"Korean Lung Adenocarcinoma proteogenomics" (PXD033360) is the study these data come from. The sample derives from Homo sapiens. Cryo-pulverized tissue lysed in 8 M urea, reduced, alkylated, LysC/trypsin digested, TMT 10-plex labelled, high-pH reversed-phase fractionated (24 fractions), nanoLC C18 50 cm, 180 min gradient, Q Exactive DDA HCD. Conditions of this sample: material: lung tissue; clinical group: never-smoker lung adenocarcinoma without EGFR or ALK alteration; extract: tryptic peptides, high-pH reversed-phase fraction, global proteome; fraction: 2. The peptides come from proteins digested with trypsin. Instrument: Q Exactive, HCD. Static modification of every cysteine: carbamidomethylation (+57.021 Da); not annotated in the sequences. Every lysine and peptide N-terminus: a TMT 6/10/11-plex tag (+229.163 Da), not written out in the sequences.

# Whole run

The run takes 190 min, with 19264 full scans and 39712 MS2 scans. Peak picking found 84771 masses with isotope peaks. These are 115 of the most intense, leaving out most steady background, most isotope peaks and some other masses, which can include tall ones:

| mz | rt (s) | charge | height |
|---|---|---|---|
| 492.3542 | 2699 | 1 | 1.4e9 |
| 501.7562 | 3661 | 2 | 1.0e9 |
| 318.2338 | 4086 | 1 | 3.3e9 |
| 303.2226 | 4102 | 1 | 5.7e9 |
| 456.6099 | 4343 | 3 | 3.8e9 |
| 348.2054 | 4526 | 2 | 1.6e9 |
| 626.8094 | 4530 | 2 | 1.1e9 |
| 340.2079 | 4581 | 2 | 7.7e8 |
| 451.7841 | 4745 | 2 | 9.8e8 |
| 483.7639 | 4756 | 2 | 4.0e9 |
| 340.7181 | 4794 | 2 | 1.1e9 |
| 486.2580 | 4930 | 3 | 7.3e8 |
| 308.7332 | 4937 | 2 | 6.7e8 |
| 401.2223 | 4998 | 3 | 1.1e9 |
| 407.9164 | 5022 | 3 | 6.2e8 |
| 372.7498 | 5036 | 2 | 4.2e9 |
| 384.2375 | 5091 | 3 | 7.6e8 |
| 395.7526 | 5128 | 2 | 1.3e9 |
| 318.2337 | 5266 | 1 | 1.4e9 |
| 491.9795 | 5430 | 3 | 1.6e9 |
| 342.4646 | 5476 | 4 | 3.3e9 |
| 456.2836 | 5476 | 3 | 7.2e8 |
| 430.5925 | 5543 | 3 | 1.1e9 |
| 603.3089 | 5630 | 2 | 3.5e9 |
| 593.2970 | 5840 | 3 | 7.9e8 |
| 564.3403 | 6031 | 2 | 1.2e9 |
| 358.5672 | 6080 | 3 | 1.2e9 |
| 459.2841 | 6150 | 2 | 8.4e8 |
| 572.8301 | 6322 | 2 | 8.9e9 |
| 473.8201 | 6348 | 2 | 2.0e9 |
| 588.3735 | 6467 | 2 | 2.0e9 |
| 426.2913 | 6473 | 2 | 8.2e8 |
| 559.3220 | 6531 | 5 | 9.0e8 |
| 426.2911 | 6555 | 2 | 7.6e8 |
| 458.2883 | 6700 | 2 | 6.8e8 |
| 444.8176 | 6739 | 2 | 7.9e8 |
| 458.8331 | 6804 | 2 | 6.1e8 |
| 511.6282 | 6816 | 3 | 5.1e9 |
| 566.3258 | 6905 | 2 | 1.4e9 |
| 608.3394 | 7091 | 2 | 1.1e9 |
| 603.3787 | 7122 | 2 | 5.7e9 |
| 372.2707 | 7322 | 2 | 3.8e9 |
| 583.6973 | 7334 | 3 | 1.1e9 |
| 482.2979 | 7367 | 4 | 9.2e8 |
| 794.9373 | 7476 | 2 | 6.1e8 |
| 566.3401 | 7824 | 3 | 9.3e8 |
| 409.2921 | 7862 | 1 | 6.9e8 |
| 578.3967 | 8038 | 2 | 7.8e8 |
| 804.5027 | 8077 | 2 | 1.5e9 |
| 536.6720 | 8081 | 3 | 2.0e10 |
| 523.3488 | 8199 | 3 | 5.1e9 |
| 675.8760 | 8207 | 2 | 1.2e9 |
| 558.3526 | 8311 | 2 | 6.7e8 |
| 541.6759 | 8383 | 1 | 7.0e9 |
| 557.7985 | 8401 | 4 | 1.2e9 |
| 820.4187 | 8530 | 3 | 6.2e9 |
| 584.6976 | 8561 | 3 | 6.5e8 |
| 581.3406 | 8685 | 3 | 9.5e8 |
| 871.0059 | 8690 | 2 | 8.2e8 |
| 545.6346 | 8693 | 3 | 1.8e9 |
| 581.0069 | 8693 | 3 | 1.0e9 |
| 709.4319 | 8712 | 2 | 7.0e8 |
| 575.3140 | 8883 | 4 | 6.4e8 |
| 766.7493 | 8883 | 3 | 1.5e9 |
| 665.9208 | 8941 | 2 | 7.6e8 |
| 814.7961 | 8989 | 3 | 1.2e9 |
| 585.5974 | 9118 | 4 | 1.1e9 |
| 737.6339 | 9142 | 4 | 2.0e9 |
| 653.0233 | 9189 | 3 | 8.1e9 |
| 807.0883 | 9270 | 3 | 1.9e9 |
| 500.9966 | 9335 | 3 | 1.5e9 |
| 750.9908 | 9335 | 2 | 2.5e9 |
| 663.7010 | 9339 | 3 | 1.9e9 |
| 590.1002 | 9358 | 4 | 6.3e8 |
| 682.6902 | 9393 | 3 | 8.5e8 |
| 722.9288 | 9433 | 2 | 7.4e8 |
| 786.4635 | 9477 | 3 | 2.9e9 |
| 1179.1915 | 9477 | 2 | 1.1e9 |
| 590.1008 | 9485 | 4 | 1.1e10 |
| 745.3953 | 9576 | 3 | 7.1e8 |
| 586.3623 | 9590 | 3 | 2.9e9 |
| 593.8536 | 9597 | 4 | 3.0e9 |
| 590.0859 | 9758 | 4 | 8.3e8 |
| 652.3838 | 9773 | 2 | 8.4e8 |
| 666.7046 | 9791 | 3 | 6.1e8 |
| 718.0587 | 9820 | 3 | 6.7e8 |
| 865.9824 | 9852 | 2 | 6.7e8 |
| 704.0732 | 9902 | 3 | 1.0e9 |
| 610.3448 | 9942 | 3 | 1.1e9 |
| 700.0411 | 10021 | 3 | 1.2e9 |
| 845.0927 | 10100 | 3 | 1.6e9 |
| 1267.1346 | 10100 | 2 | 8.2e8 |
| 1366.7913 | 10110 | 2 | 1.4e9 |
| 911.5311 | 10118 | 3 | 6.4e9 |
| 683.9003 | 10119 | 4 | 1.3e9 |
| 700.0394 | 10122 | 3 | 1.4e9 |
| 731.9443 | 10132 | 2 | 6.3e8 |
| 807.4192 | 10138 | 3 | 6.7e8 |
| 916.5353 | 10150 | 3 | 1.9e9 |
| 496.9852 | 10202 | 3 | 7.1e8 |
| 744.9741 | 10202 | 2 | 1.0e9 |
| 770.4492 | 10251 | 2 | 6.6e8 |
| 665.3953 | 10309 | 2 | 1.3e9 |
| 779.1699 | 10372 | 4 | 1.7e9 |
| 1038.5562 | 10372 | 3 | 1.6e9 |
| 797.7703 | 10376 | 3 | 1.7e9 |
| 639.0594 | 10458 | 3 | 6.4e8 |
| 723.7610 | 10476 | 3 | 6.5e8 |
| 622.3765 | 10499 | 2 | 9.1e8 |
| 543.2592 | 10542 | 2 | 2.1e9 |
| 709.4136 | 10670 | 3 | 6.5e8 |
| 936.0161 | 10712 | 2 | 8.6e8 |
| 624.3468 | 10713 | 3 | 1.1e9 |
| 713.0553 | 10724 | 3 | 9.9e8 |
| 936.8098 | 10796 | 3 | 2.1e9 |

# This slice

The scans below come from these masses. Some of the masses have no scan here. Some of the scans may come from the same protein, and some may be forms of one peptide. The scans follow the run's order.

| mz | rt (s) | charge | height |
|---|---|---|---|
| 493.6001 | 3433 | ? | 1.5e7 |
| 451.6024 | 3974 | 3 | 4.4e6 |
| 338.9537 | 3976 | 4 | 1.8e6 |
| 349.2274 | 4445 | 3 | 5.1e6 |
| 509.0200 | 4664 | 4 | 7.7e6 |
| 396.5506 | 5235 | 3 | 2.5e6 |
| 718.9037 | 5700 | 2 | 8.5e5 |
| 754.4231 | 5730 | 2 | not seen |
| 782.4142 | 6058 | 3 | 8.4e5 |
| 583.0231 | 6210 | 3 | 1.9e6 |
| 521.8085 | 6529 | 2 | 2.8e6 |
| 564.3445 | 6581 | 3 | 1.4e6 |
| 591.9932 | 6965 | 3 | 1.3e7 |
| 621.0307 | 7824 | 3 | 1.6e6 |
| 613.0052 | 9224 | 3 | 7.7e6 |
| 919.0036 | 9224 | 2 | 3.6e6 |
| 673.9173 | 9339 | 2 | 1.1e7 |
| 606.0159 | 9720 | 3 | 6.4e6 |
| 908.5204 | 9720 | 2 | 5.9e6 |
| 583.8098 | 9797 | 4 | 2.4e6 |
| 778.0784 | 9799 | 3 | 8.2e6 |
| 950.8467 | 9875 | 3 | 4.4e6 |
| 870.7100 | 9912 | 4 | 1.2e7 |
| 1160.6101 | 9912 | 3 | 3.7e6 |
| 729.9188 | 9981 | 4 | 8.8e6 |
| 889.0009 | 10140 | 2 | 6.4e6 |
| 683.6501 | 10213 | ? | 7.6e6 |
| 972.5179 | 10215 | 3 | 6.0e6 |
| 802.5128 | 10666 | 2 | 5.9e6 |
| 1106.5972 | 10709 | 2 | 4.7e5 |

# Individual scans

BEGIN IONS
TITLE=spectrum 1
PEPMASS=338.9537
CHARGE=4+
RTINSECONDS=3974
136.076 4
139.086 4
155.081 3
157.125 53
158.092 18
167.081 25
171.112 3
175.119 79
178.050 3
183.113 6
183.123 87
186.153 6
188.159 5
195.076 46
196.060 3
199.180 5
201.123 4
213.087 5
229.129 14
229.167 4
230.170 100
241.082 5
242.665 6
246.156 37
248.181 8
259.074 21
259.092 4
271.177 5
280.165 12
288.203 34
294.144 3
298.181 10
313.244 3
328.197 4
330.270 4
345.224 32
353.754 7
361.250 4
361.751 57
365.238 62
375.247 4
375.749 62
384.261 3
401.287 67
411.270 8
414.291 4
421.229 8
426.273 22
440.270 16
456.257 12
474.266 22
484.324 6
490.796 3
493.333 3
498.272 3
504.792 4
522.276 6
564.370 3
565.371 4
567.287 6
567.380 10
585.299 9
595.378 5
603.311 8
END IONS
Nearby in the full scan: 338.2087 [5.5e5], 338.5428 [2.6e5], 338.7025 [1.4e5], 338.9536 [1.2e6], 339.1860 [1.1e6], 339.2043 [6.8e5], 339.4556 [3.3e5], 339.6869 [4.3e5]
Plausible peptides: {"KYEEVAR": "99%"}
Peaks accounted for: 175.119: y1; 246.156: y2; 345.224: y3; 474.266: y4; 603.311: y5; 375.749: b2^2+; 440.270: b3^2+; 504.792: b4^2+; 158.092: y1-17; 229.129: y2-17; 328.197: y3-17; 456.257: y4-18; 585.299: y5-18; 136.076: Imm-Y; 230.170: intact tag

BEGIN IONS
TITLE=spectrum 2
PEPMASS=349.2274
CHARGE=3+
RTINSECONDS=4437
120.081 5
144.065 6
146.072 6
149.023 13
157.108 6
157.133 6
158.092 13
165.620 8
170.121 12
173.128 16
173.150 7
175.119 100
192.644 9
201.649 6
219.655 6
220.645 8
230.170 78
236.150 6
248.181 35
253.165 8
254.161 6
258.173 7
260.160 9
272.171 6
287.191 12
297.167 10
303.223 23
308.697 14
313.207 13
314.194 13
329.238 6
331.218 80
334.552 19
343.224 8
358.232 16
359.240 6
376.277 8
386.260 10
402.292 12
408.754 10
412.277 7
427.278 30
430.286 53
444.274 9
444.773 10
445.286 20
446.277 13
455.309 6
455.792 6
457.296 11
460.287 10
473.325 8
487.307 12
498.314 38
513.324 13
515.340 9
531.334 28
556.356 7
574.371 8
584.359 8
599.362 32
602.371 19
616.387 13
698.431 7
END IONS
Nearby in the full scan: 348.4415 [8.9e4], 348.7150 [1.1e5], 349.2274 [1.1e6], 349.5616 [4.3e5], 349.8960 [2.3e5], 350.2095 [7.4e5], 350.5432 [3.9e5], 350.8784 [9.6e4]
Plausible peptides: {"TVTALRR": "98%"}
Peaks accounted for: 175.119: y1; 515.340: y4; 258.173: y4^2+; 616.387: y5; 308.697: y5^2+; 358.232: y6^2+; 331.218: b1; 430.286: b2; 531.334: b3; 602.371: b4; 157.108: y1-18; 158.092: y1-17; 313.207: y2-18; 314.194: y2-17; 427.278: y3-17; 498.314: y4-17; 599.362: y5-17; 698.431: y6-17; 412.277: b2-18; 513.324: b3-18; 584.359: b4-18; 303.223: a1; 402.292: a2; 574.371: a4; 343.224: precursor-18^3+; 230.170: intact tag

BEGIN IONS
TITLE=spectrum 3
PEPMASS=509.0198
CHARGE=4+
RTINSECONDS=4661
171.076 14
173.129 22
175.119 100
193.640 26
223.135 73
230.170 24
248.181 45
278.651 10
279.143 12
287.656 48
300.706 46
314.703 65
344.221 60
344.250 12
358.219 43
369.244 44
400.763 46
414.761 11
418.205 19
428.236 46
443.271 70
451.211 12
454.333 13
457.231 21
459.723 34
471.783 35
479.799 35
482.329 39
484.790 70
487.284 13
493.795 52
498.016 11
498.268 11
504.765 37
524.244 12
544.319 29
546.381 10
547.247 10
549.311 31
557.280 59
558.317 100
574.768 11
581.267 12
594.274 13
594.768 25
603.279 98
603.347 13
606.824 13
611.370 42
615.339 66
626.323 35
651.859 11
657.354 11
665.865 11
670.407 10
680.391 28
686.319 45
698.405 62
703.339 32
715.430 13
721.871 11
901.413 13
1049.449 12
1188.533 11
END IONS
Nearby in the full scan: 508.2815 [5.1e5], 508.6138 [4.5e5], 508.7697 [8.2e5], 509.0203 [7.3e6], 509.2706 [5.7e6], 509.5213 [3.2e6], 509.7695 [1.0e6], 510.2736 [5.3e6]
Plausible peptides: {"RLQ(+0.98)SIGTENTEENRR": "98%"}
Peaks accounted for: 175.119: y1; 223.135: y3^2+; 287.656: y4^2+; 459.723: y7^2+; 524.244: y8^2+; 574.768: y9^2+; 603.279: y10^2+; 193.640: b1^2+; 314.703: b3^2+; 715.430: b4; 358.219: b4^2+; 414.761: b5^2+; 443.271: b6^2+; 493.795: b7^2+; 558.317: b8^2+; 615.339: b9^2+; 665.865: b10^2+; 428.236: y3-17; 557.280: y4-17; 278.651: y4-18^2+; 279.143: y4-17^2+; 686.319: y5-17; 901.413: y7-17; 451.211: y7-17^2+; 1188.533: y10-17; 594.274: y10-18^2+; 594.768: y10-17^2+; 482.329: b2-17; 611.370: b3-17; 698.405: b4-17; 484.790: b7-18^2+; 549.311: b8-18^2+; 606.824: b9-17^2+; 657.354: b10-17^2+; 721.871: b11-17^2+; 504.765: precursor-17^4+; 230.170: intact tag

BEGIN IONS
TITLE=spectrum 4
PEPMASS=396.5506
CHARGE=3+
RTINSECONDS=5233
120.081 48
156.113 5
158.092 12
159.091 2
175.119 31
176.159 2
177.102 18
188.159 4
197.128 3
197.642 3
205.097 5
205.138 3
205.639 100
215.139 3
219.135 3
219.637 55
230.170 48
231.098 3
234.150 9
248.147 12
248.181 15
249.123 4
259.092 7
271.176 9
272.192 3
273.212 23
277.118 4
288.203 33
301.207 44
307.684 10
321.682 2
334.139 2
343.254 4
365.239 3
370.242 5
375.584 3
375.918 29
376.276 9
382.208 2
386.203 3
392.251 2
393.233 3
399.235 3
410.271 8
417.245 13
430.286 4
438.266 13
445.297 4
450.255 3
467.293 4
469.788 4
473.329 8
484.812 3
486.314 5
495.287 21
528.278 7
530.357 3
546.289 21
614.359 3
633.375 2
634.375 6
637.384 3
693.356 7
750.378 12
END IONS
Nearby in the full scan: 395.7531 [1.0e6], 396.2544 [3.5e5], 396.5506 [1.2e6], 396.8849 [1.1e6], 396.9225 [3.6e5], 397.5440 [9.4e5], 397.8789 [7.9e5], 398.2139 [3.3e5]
Plausible peptides: {"AHGFEEIR": "99%"}
Peaks accounted for: 175.119: y1; 288.203: y2; 417.245: y3; 546.289: y4; 693.356: y5; 750.378: y6; 301.207: b1; 438.266: b2; 219.637: b2^2+; 495.287: b3; 248.147: b3^2+; 321.682: b4^2+; 386.203: b5^2+; 158.092: y1-17; 271.176: y2-17; 399.235: y3-18; 528.278: y4-18; 273.212: a1; 410.271: a2; 467.293: a3; 177.102: internal GF-28; 205.097: internal GF; 231.098: internal EE-28; 249.123: internal FE-28; 259.092: internal EE; 277.118: internal FE; 334.139: internal GFE; 120.081: Imm-F; 230.170: intact tag

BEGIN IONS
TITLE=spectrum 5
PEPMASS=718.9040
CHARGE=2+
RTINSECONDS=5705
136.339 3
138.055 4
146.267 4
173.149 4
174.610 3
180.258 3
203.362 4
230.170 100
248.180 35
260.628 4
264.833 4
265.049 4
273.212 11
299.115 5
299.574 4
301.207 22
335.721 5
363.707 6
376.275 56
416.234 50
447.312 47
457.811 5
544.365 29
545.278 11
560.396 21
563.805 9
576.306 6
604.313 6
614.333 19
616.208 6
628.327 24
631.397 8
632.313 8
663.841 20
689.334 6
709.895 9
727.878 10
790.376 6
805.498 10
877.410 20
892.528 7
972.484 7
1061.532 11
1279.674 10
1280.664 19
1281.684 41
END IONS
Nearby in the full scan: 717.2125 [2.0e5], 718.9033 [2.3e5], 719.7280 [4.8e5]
Plausible peptides: {"ADESTGSIAK": "99%"}
Peaks accounted for: 376.275: y1; 447.312: y2; 560.396: y3; 805.498: y6; 892.528: y7; 301.207: b1; 416.234: b2; 545.278: b3; 632.313: b4; 790.376: b6; 877.410: b7; 1061.532: b9; 972.484: b8-18; 273.212: a1; 604.313: a4; 709.895: precursor-18^2+; 230.170: intact tag

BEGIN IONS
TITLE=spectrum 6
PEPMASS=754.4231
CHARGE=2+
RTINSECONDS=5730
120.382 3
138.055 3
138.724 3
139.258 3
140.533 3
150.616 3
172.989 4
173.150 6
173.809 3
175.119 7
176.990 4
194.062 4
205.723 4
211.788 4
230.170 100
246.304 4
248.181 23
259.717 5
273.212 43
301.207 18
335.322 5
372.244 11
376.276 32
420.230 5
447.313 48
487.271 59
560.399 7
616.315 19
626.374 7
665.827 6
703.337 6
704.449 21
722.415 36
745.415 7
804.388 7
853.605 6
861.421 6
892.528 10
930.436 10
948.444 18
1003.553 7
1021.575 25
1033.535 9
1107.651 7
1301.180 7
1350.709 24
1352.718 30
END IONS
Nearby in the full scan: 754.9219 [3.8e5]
Against scan 5, this peptide measures about 71.04 Da heavier. Shared peaks include that scan's b1, y1, y2, y3 and y7. Shifted by that mass: scan 5's b2 to 487.271 (b3 here), b3 to 616.315 (b4 here), b4 to 703.337 (b5 here), b6 to 861.421 (b7 here), b7 to 948.444 (b8 here).
Plausible peptides: {"AADESTGSIAK": "99%"}
Peaks accounted for: 376.276: y1; 447.313: y2; 560.399: y3; 704.449: y5; 892.528: y7; 1021.575: y8; 301.207: b1; 372.244: b2; 487.271: b3; 616.315: b4; 703.337: b5; 804.388: b6; 861.421: b7; 948.444: b8; 1003.553: y8-18; 930.436: b8-18; 273.212: a1; 745.415: precursor-18^2+; 230.170: intact tag

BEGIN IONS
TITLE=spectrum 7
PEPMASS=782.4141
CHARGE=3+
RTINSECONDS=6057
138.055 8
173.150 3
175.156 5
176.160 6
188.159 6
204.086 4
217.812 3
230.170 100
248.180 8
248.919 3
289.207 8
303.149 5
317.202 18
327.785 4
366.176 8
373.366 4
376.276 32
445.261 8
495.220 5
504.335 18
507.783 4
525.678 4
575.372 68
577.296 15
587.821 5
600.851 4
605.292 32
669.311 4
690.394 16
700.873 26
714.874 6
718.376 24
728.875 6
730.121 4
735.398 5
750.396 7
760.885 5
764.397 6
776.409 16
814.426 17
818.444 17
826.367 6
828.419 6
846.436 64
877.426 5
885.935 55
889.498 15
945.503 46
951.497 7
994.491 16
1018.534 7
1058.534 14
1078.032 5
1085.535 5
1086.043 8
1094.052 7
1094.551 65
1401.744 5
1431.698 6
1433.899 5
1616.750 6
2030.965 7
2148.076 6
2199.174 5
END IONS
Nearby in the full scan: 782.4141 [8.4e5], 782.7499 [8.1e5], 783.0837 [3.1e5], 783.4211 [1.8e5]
Plausible peptides: {"SQCLQVPEREAQDAQK": "99%"}
Peaks accounted for: 376.276: y1; 504.335: y2; 575.372: y3; 690.394: y4; 889.498: y6; 1018.534: y7; 587.821: y8^2+; 700.873: y10^2+; 750.396: y11^2+; 814.426: y12^2+; 317.202: b1; 445.261: b2; 605.292: b3; 718.376: b4; 846.436: b5; 945.503: b6; 728.875: b10^2+; 764.397: b11^2+; 828.419: b12^2+; 885.935: b13^2+; 877.426: b13-17^2+; 289.207: a1; 577.296: a3; 818.444: a5; 776.409: precursor-18^3+; 230.170: intact tag

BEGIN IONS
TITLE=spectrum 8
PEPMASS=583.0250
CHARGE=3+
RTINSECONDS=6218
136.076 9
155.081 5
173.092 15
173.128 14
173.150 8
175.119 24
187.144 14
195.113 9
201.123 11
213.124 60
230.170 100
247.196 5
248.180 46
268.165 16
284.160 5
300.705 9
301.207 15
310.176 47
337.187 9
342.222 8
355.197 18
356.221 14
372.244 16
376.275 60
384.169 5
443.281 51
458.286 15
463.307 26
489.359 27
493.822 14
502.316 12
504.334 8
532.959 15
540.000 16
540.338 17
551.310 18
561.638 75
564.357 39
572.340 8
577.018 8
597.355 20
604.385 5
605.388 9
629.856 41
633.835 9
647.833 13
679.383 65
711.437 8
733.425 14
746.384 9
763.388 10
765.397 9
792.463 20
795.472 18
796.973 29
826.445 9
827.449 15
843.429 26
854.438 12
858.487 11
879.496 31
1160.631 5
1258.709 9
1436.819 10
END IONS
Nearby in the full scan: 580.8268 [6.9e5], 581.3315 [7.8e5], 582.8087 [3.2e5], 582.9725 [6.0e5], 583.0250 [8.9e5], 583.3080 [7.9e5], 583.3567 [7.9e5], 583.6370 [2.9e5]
Plausible peptides: {"KGPSSVEDIK": "85%"}
Peaks accounted for: 376.275: y1; 489.359: y2; 604.385: y3; 733.425: y4; 1160.631: y9; 458.286: b5^2+; 572.340: b7^2+; 1258.709: b8; 629.856: b8^2+; 577.018: precursor-18^3+; 230.170: intact tag

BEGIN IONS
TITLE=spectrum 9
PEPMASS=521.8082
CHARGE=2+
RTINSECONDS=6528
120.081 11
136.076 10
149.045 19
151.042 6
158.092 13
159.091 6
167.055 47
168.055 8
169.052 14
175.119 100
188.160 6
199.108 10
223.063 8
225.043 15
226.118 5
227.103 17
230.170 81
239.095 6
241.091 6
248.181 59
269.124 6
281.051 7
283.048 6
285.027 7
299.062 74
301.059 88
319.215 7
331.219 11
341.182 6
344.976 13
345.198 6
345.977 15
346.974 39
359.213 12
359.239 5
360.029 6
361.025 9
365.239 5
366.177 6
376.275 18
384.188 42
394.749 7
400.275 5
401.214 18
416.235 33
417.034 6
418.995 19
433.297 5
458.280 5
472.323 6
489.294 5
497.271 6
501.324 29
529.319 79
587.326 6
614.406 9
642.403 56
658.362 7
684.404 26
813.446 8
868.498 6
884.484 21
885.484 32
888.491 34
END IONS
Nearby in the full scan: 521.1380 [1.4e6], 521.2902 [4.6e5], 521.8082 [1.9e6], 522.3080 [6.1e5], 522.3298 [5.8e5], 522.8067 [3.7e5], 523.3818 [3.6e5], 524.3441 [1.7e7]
Plausible peptides: {"EGILPER": "90%"}
Peaks accounted for: 175.119: y1; 401.214: y3; 684.404: y6; 359.213: b1; 416.235: b2; 529.319: b3; 642.403: b4; 868.498: b6; 158.092: y1-17; 384.188: y3-17; 497.271: y4-17; 331.219: a1; 501.324: a3; 614.406: a4; 230.170: intact tag

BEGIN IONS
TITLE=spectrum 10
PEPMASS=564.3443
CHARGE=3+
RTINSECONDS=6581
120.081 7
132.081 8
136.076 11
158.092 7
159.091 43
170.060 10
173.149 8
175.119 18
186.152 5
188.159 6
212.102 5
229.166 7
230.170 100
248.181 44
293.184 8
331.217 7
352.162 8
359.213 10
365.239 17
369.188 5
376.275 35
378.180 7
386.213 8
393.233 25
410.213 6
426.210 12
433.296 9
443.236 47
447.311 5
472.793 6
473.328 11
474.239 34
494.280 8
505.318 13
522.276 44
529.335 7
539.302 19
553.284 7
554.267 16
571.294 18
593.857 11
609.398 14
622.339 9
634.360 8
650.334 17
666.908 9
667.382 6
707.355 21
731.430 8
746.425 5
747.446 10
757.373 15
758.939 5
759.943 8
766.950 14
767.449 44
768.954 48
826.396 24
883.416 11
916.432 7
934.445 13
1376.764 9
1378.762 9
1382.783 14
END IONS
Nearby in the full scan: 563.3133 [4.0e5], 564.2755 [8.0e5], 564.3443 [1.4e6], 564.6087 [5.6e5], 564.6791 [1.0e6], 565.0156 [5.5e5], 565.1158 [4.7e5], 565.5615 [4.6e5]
Plausible peptides: {"EDIKLEEK": "99%"}
Peaks accounted for: 376.275: y1; 505.318: y2; 634.360: y3; 747.446: y4; 609.398: y6^2+; 666.908: y7^2+; 359.213: b1; 474.239: b2; 472.793: b4^2+; 529.335: b5^2+; 593.857: b6^2+; 331.217: a1; 230.170: intact tag

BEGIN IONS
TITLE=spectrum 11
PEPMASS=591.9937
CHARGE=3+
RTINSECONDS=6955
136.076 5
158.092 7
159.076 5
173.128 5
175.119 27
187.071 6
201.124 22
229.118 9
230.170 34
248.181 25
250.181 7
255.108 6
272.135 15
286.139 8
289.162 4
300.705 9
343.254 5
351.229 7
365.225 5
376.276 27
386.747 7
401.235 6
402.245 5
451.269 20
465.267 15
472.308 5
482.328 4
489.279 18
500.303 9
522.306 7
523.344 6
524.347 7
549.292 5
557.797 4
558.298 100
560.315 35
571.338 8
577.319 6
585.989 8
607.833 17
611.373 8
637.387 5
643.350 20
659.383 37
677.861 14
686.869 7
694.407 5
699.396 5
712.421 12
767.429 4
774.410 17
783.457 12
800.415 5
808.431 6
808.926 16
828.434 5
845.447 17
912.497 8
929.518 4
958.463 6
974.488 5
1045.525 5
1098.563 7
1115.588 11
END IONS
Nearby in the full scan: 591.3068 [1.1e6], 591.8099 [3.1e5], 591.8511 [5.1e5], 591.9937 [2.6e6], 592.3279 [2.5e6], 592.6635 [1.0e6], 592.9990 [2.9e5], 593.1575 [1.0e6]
Plausible peptides: {"LRETAEADVASLNR": "99%"}
Peaks accounted for: 175.119: y1; 289.162: y2; 402.245: y3; 489.279: y4; 560.315: y5; 659.383: y6; 774.410: y7; 845.447: y8; 974.488: y9; 1045.525: y10; 343.254: b1; 250.181: b2^2+; 365.225: b4^2+; 929.518: b6; 465.267: b6^2+; 1115.588: b8; 558.298: b8^2+; 607.833: b9^2+; 643.350: b10^2+; 686.869: b11^2+; 158.092: y1-17; 272.135: y2-17; 482.328: b2-17; 611.373: b3-17; 712.421: b4-17; 783.457: b5-17; 912.497: b6-17; 1098.563: b8-17; 549.292: b8-18^2+; 677.861: b11-18^2+; 585.989: precursor-18^3+; 159.076: internal AS; 173.128: internal SL-28; 187.071: internal AD; 201.124: internal SL; 286.139: internal ADV; 230.170: intact tag

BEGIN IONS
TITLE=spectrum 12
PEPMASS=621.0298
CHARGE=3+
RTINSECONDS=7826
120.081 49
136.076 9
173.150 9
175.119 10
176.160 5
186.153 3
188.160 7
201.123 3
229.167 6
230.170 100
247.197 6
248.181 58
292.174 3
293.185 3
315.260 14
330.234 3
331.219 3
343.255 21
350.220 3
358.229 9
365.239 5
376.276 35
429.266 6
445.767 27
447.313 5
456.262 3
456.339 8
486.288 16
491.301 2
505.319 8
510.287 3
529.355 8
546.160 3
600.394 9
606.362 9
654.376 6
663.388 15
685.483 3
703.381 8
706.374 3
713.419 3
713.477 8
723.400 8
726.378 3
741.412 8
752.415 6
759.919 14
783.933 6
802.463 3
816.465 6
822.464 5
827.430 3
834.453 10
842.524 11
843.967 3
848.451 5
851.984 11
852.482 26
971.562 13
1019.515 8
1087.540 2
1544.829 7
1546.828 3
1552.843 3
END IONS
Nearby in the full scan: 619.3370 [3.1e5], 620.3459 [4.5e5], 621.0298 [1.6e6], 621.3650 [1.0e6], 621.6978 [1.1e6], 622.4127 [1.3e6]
Plausible peptides: {"LLGSLEEARGTEK": "99%"}
Peaks accounted for: 376.276: y1; 505.319: y2; 606.362: y3; 663.388: y4; 445.767: y6^2+; 510.287: y7^2+; 703.381: y11^2+; 759.919: y12^2+; 343.255: b1; 456.339: b2; 600.394: b4; 713.477: b5; 842.524: b6; 971.562: b7; 802.463: y5-17; 315.260: a1; 685.483: a5; 230.170: intact tag

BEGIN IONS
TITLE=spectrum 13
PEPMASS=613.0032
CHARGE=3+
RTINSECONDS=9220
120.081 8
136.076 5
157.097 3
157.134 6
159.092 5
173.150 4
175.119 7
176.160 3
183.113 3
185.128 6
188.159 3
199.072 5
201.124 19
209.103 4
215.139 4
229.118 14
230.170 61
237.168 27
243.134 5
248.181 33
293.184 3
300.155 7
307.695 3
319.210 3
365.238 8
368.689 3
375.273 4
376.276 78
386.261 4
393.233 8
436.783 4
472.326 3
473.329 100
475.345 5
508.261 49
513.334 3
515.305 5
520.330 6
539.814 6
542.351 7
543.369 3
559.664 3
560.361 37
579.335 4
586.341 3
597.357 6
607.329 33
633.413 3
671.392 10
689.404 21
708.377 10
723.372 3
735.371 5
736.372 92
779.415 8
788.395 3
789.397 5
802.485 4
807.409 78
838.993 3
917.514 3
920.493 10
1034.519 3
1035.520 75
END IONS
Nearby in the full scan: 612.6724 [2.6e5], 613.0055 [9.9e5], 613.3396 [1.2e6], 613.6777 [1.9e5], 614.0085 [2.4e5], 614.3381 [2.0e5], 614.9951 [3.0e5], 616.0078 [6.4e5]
Plausible peptides: {"YDVEALDLESPK": "99%"}
Peaks accounted for: 376.276: y1; 473.329: y2; 237.168: y2^2+; 560.361: y3; 689.404: y4; 802.485: y5; 917.514: y6; 393.233: b1; 508.261: b2; 607.329: b3; 736.372: b4; 807.409: b5; 920.493: b6; 1035.520: b7; 542.351: y3-18; 671.392: y4-18; 789.397: b5-18; 365.238: a1; 579.335: a3; 708.377: a4; 779.415: a5; 157.134: internal AL-28; 185.128: internal AL; 201.124: internal VE-28; 215.139: internal LE-28; 229.118: internal VE; 243.134: internal LE; 300.155: internal VEA; 136.076: Imm-Y; 230.170: intact tag

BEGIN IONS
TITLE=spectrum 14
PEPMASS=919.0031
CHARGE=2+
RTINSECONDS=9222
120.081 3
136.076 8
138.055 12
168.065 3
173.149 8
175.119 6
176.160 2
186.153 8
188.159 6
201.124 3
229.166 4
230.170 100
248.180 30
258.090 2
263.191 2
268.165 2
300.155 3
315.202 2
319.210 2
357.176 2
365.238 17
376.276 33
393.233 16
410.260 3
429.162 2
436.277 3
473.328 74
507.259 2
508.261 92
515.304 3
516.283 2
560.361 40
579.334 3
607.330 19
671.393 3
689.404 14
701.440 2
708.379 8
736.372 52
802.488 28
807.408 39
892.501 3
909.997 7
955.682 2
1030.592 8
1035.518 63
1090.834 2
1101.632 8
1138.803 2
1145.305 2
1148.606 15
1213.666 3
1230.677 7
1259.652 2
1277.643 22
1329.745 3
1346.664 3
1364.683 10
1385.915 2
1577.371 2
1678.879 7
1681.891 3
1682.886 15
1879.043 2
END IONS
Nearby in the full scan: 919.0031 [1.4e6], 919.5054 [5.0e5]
The same neutral mass as scan 13, at another charge and at about the same time. The peaks in common include scan 13's b4, b5, b7, y1, y2, y3, y4 and y5.
Plausible peptides: {"YDVEALDLESPK": "99%"}
Peaks accounted for: 376.276: y1; 473.328: y2; 560.361: y3; 689.404: y4; 802.488: y5; 1030.592: y7; 1101.632: y8; 1230.677: y9; 1329.745: y10; 393.233: b1; 508.261: b2; 607.330: b3; 736.372: b4; 807.408: b5; 1035.518: b7; 1148.606: b8; 1277.643: b9; 1364.683: b10; 671.393: y4-18; 1346.664: b10-18; 365.238: a1; 579.334: a3; 708.379: a4; 909.997: precursor-18^2+; 300.155: internal VEA; 136.076: Imm-Y; 230.170: intact tag

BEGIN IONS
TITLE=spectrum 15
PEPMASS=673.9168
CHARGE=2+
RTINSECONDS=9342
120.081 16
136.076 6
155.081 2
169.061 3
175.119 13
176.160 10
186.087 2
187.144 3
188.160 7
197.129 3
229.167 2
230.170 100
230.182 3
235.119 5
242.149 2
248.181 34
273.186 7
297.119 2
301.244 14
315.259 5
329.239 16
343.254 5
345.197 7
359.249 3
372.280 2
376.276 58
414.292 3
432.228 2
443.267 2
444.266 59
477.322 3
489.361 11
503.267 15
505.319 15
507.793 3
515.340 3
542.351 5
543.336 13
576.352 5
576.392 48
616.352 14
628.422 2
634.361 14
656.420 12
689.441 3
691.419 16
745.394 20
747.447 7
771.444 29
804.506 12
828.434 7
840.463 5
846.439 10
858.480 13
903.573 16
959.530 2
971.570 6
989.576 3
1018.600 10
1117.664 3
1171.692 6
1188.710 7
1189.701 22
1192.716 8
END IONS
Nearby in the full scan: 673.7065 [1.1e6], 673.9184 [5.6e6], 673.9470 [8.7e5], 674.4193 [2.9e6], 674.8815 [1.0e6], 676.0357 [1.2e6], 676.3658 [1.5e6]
Plausible peptides: {"VDVLDSIK": "99%"}
Peaks accounted for: 376.276: y1; 489.361: y2; 576.392: y3; 691.419: y4; 804.506: y5; 903.573: y6; 1018.600: y7; 329.239: b1; 444.266: b2; 543.336: b3; 656.420: b4; 771.444: b5; 858.480: b6; 971.570: b7; 359.249: y1-17; 840.463: b6-18; 301.244: a1; 515.340: a3; 628.422: a4; 230.170: intact tag

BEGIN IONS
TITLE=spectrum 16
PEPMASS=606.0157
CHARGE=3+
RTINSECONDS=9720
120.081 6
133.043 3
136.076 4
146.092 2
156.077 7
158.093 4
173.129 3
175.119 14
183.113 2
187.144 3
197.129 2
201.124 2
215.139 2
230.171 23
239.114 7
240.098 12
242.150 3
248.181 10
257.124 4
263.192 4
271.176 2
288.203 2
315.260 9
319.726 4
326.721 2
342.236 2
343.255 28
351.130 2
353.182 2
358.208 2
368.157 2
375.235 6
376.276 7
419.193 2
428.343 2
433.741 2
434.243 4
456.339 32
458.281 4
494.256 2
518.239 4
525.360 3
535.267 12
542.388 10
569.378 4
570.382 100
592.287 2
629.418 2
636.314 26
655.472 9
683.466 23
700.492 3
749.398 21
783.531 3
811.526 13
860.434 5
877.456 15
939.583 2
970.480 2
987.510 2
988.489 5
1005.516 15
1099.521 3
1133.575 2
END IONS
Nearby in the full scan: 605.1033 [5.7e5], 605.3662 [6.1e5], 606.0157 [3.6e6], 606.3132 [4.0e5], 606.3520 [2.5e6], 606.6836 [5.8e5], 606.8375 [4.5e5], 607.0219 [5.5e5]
Plausible peptides: {"LLNIQQQLTCSLR": "99%"}
Peaks accounted for: 175.119: y1; 288.203: y2; 375.235: y3; 535.267: y4; 636.314: y5; 749.398: y6; 877.456: y7; 1005.516: y8; 1133.575: y9; 343.255: b1; 456.339: b2; 570.382: b3; 683.466: b4; 811.526: b5; 939.583: b6; 158.093: y1-17; 271.176: y2-17; 358.208: y3-17; 518.239: y4-17; 860.434: y7-17; 987.510: y8-18; 988.489: y8-17; 494.256: y8-18^2+; 315.260: a1; 428.343: a2; 542.388: a3; 655.472: a4; 783.531: a5; 173.129: internal SL-28; 183.113: internal SL-18; 187.144: internal LT-28; 197.129: internal LT-18; 201.124: internal SL; 215.139: internal LT; 242.150: internal IQ; 257.124: internal QQ; 133.043: Imm-C(cam); 230.171: intact tag

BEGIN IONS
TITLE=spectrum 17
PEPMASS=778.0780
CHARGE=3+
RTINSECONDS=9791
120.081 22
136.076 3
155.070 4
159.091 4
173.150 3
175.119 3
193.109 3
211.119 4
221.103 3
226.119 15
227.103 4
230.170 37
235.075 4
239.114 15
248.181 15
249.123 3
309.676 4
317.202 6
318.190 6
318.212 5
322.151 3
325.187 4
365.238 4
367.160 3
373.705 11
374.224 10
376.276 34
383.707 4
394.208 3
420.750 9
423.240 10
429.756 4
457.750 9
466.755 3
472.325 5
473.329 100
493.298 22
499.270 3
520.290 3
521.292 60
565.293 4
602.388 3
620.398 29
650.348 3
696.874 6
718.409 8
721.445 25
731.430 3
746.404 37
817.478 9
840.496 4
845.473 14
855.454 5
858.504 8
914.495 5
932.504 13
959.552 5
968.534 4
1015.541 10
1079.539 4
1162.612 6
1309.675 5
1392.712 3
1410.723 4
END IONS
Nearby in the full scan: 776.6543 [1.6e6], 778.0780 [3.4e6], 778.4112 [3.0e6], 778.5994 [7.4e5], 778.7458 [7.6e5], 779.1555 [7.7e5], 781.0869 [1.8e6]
Plausible peptides: {"SGFPQVSM(+15.99)FFTHTFPK": "99%"}
Peaks accounted for: 376.276: y1; 473.329: y2; 620.398: y3; 721.445: y4; 858.504: y5; 429.756: y5^2+; 959.552: y6; 317.202: b1; 374.224: b2; 521.292: b3; 746.404: b5; 845.473: b6; 932.504: b7; 1079.539: b8; 602.388: y3-18; 840.496: y5-18; 420.750: y5-18^2+; 914.495: b7-18; 1015.541: b8-64; 1162.612: b9-64; 1309.675: b10-64; 1410.723: b11-64; 493.298: a3; 718.409: a5; 817.478: a6; 211.119: internal TH-28; 221.103: internal TH-18; 226.119: internal PQ; 235.075: internal SM(+15.99); 239.114: internal TH; 249.123: internal FT; 325.187: internal PQV; 120.081: Imm-F; 230.170: intact tag

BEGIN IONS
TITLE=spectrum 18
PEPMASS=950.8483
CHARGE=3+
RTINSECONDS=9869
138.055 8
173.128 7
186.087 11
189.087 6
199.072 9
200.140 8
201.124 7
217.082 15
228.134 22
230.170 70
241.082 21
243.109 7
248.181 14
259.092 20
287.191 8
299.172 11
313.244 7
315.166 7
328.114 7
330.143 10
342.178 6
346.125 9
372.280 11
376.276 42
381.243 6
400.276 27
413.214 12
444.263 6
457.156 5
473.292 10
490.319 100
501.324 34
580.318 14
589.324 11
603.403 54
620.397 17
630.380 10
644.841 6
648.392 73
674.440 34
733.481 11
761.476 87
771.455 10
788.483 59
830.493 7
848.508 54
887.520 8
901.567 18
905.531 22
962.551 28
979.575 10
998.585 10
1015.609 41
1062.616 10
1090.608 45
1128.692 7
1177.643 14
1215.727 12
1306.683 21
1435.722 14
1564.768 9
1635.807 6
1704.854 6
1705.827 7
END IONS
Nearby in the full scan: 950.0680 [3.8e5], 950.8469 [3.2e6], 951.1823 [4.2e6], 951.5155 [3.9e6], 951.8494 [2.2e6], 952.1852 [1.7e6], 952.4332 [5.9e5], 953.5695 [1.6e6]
Plausible peptides: {"GITFLSGGQSEEEASINLNAINK": "99%"}
Peaks accounted for: 376.276: y1; 490.319: y2; 603.403: y3; 674.440: y4; 788.483: y5; 901.567: y6; 1015.609: y7; 1128.692: y8; 1215.727: y9; 287.191: b1; 400.276: b2; 501.324: b3; 648.392: b4; 761.476: b5; 848.508: b6; 905.531: b7; 962.551: b8; 1090.608: b9; 1177.643: b10; 1306.683: b11; 1435.722: b12; 1564.768: b13; 1635.807: b14; 473.292: y2-17; 771.455: y5-17; 998.585: y7-17; 630.380: b4-18; 830.493: b6-18; 887.520: b7-18; 1705.827: b15-17; 372.280: a2; 620.397: a4; 733.481: a5; 1062.616: a9; 173.128: internal LS-28; 186.087: internal GQ; 189.087: internal SE-28; 199.072: internal SE-18; 200.140: internal IN-28; 201.124: internal LS; 217.082: internal SE; 228.134: internal IN; 241.082: internal EE-18; 243.109: internal GGQ; 259.092: internal EE; 299.172: internal LNA; 315.166: internal SIN; 328.114: internal SEE-18; 330.143: internal SGGQ; 342.178: internal NLN; 346.125: internal SEE; 413.214: internal NLNA; 230.170: intact tag

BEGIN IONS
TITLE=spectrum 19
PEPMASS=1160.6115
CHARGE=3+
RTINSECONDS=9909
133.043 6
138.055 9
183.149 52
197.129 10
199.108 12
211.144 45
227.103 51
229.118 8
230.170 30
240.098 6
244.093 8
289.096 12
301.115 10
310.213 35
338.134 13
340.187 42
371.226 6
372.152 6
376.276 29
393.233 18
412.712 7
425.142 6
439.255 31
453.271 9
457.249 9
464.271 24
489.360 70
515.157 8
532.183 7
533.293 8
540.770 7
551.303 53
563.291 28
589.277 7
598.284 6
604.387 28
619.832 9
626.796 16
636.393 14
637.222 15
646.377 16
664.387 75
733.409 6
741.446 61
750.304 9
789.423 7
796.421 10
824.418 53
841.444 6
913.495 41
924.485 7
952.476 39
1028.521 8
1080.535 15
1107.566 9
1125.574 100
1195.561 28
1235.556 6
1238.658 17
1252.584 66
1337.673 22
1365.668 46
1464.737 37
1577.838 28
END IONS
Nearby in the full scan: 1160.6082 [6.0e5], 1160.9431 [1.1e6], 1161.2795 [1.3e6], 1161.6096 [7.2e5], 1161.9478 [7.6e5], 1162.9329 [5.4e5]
Plausible peptides: {"YASICQQN(+0.98)GIVPIVEPEILPDGDHDLK": "99%"}
Peaks accounted for: 376.276: y1; 489.360: y2; 604.387: y3; 741.446: y4; 371.226: y4^2+; 913.495: y6; 457.249: y6^2+; 1028.521: y7; 1125.574: y8; 563.291: y8^2+; 1238.658: y9; 619.832: y9^2+; 1577.838: y12; 789.423: y12^2+; 393.233: b1; 464.271: b2; 551.303: b3; 664.387: b4; 824.418: b5; 952.476: b6; 1080.535: b7; 1195.561: b8; 1252.584: b9; 1365.668: b10; 1464.737: b11; 1107.566: y8-18; 533.293: b3-18; 646.377: b4-18; 1235.556: b9-17; 636.393: a4; 796.421: a5; 924.485: a6; 1337.673: a10; 183.149: internal PI-28; 197.129: internal VP; 199.108: internal EP-28; 211.144: internal PI; 227.103: internal EP; 229.118: internal VE; 244.093: internal QN(+0.98); 289.096: internal CQ; 301.115: internal QN(+0.98)G; 310.213: internal IVP; 340.187: internal PEI; 372.152: internal QQN(+0.98); 425.142: internal DGDH; 439.255: internal PIVE; 453.271: internal PEIL; 532.183: internal CQQN(+0.98); 637.222: internal PDGDHD; 133.043: Imm-C(cam); 230.170: intact tag

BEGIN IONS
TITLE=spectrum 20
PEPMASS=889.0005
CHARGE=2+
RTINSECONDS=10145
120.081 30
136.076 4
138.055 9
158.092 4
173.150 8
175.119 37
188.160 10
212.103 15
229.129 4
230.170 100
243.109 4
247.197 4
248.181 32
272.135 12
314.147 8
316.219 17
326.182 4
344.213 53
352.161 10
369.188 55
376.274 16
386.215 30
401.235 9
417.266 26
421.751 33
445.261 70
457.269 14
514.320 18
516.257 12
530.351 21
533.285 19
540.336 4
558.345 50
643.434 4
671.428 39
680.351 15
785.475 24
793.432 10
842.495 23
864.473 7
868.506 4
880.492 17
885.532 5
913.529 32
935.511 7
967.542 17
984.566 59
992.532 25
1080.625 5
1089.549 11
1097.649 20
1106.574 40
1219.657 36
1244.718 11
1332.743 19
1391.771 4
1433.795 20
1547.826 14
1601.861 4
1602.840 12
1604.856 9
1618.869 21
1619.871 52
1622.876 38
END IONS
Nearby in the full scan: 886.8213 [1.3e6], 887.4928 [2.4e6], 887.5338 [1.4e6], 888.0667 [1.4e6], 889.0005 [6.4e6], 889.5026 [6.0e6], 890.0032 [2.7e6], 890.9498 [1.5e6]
Plausible peptides: {"NTLLNGAAIFFPNR": "99%"}
Peaks accounted for: 175.119: y1; 386.215: y3; 533.285: y4; 680.351: y5; 793.432: y6; 864.473: y7; 935.511: y8; 992.532: y9; 1106.574: y10; 1219.657: y11; 1332.743: y12; 1433.795: y13; 344.213: b1; 445.261: b2; 558.345: b3; 671.428: b4; 785.475: b5; 842.495: b6; 913.529: b7; 984.566: b8; 1097.649: b9; 1244.718: b10; 158.092: y1-17; 272.135: y2-17; 369.188: y3-17; 516.257: y4-17; 1089.549: y10-17; 540.336: b3-18; 967.542: b8-17; 1080.625: b9-17; 316.219: a1; 417.266: a2; 530.351: a3; 643.434: a4; 885.532: a7; 880.492: precursor-17^2+; 212.103: internal PN; 243.109: internal NGA; 314.147: internal NGAA; 120.081: Imm-F; 230.170: intact tag

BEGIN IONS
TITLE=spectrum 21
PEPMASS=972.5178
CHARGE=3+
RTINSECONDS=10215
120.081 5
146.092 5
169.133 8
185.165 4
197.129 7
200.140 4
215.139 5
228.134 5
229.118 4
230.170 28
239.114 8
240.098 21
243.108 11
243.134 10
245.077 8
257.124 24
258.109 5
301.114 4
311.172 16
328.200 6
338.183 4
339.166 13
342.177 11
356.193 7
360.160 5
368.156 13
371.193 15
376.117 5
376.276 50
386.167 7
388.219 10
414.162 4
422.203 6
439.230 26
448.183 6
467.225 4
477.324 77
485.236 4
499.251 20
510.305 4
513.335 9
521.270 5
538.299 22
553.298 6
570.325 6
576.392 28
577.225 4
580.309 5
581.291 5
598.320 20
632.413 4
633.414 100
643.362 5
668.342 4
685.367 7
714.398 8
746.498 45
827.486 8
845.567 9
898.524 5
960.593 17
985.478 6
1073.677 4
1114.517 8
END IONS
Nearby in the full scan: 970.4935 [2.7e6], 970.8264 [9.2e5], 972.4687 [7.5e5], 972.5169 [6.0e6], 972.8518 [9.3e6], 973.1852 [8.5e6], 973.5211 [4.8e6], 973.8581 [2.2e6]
Plausible peptides: {"LGAGDAIAEENVDDIISTEFIHK": "90%"}
Peaks accounted for: 376.276: y1; 513.335: y2; 643.362: b5; 714.398: b6; 827.486: b7; 898.524: b8; 120.081: Imm-F; 230.170: intact tag

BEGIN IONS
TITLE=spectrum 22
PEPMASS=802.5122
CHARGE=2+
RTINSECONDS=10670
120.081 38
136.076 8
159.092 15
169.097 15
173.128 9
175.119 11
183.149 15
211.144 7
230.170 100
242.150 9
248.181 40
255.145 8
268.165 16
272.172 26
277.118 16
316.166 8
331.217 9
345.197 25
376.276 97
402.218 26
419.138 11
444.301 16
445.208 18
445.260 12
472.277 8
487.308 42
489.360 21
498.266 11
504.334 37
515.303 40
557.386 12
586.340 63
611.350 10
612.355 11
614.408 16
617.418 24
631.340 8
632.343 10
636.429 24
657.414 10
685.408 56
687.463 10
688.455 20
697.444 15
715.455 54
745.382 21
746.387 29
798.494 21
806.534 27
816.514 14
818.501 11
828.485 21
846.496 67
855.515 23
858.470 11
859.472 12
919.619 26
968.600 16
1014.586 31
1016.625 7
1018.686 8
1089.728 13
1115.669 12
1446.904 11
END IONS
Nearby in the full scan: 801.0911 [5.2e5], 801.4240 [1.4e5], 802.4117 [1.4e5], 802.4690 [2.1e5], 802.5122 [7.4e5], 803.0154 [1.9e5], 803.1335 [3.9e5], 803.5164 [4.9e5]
Plausible peptides: {"DGLAVLGIFLK": "80%", "DGIAVIGIFLK": "20%"}
Fragments explained for the first candidate: 376.276: y1; 489.360: y2; 636.429: y3; 806.534: y5; 919.619: y6; 1018.686: y7; 1089.728: y8; 345.197: b1; 402.218: b2; 515.303: b3; 586.340: b4; 685.408: b5; 798.494: b6; 855.515: b7; 968.600: b8; 1115.669: b9; 487.308: a3; 657.414: a5; 242.150: internal GLA; 120.081: Imm-F; 230.170: intact tag

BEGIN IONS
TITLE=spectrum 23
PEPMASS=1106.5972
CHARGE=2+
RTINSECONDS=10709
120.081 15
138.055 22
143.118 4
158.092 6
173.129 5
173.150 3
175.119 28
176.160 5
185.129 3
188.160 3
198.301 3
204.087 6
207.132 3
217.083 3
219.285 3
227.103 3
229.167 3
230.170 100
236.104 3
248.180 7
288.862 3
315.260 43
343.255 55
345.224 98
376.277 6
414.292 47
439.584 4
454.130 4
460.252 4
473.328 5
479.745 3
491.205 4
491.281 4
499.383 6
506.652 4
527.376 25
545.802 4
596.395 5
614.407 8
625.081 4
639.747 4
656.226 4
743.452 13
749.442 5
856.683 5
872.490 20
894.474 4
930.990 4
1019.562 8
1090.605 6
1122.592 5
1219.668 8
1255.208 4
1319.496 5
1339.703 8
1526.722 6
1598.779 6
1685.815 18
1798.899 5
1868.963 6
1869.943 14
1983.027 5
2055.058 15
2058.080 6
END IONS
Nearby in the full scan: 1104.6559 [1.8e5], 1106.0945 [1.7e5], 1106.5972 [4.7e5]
Plausible peptides: {"IALSEEFAQ(+0.98)VYSLADGIR": "55%", "IALSEEFAQVYSLADGIR via the M+1 peak": "35%"}
Fragments explained for the first candidate: 175.119: y1; 345.224: y3; 460.252: y4; 894.474: y8; 1122.592: y10; 1598.779: y14; 1685.815: y15; 1798.899: y16; 1869.943: y17; 343.255: b1; 414.292: b2; 527.376: b3; 614.407: b4; 743.452: b5; 872.490: b6; 1019.562: b7; 1090.605: b8; 158.092: y1-17; 596.395: b4-18; 315.260: a1; 499.383: a3; 185.129: internal AL; 217.083: internal SE; 120.081: Imm-F; 230.170: intact tag

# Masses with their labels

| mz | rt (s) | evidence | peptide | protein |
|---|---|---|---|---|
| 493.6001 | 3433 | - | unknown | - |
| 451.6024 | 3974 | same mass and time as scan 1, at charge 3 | KYEEVAR | TPM4 (or a close relative) |
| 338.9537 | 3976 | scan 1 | KYEEVAR | TPM4 (or a close relative) |
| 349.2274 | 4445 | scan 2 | TVTALRR | ALDOA (or a close relative) |
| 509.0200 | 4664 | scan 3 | RLQ(+0.98)SIGTENTEENRR | ALDOA |
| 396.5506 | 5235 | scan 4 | AHGFEEIR | ZZEF1 |
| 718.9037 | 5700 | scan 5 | ADESTGSIAK | ALDOA |
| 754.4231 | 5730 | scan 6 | AADESTGSIAK | ALDOA |
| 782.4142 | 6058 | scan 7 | SQCLQVPEREAQDAQK | PDCD2L |
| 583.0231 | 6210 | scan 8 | KGPSSVEDIK | NPM1 |
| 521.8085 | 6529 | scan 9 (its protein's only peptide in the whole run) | EGILPER | ENSA (rests on one peptide) |
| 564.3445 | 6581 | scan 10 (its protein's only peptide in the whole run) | EDIKLEEK | WDR33 (rests on one peptide) |
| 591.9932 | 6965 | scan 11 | LRETAEADVASLNR | a variant or close relative of TPM4 |
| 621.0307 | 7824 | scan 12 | LLGSLEEARGTEK | CROCC |
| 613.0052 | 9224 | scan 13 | YDVEALDLESPK | HRG |
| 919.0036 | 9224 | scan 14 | YDVEALDLESPK | HRG |
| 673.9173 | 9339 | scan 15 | VDVLDSIK | CA2 |
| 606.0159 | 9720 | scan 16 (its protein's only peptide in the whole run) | LLNIQQQLTCSLR | SPECC1 (rests on one peptide) |
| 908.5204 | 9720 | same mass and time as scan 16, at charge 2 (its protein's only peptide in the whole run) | LLNIQQQLTCSLR | SPECC1 (rests on one peptide) |
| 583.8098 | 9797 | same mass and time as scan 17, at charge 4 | SGFPQVSM(+15.99)FFTHTFPK | HRG |
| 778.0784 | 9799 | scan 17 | SGFPQVSM(+15.99)FFTHTFPK | HRG |
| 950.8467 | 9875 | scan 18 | GITFLSGGQSEEEASINLNAINK | ALDOA |
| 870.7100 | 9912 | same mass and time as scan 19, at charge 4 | YASICQQN(+0.98)GIVPIVEPEILPDGDHDLK | ALDOA (or a close relative) |
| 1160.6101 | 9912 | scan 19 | YASICQQN(+0.98)GIVPIVEPEILPDGDHDLK | ALDOA (or a close relative) |
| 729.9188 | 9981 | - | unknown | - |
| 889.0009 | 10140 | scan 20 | NTLLNGAAIFFPNR | ZZEF1 |
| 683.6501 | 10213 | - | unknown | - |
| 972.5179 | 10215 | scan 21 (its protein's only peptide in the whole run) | LGAGDAIAEENVDDIISTEFIHK | MIGA1 (rests on one peptide) |
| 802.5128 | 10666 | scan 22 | DGLAVLGIFLK (I or L uncertain) | CA2 (or a close relative) |
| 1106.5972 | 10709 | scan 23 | IALSEEFAQ(+0.98)VYSLADGIR (uncertain) | ZZEF1 |

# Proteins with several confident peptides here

- Scans 1 and 11: 2 peptides of Tropomyosin alpha-4 chain (TPM4, P67936) or of its close relatives.
- Scans 2, 3, 5, 6, 18 and 19: 6 peptides of Fructose-bisphosphate aldolase A (ALDOA, P04075). These scans cover residues 32-57, 174-200, 253-259 and 267-289 of its 364 residues. 2 of the peptides could also come from a close relative.
- Scans 4, 20 and 23: 3 peptides of Zinc finger ZZ-type and EF-hand domain-containing protein 1 (ZZEF1, O43149). These scans cover residues 858-871, 1365-1382 and 2365-2372 of its 2961 residues.
- Scans 13, 14 and 17: 2 peptides of Histidine-rich glycoprotein (HRG, P04196). These scans cover residues 224-235 and 510-525 of its 525 residues.
- Scans 15 and 22: 2 peptides of Carbonic anhydrase 2 (CA2, P00918). These scans cover residues 138-148 and 160-167 of its 260 residues. 1 of the peptides could also come from a close relative.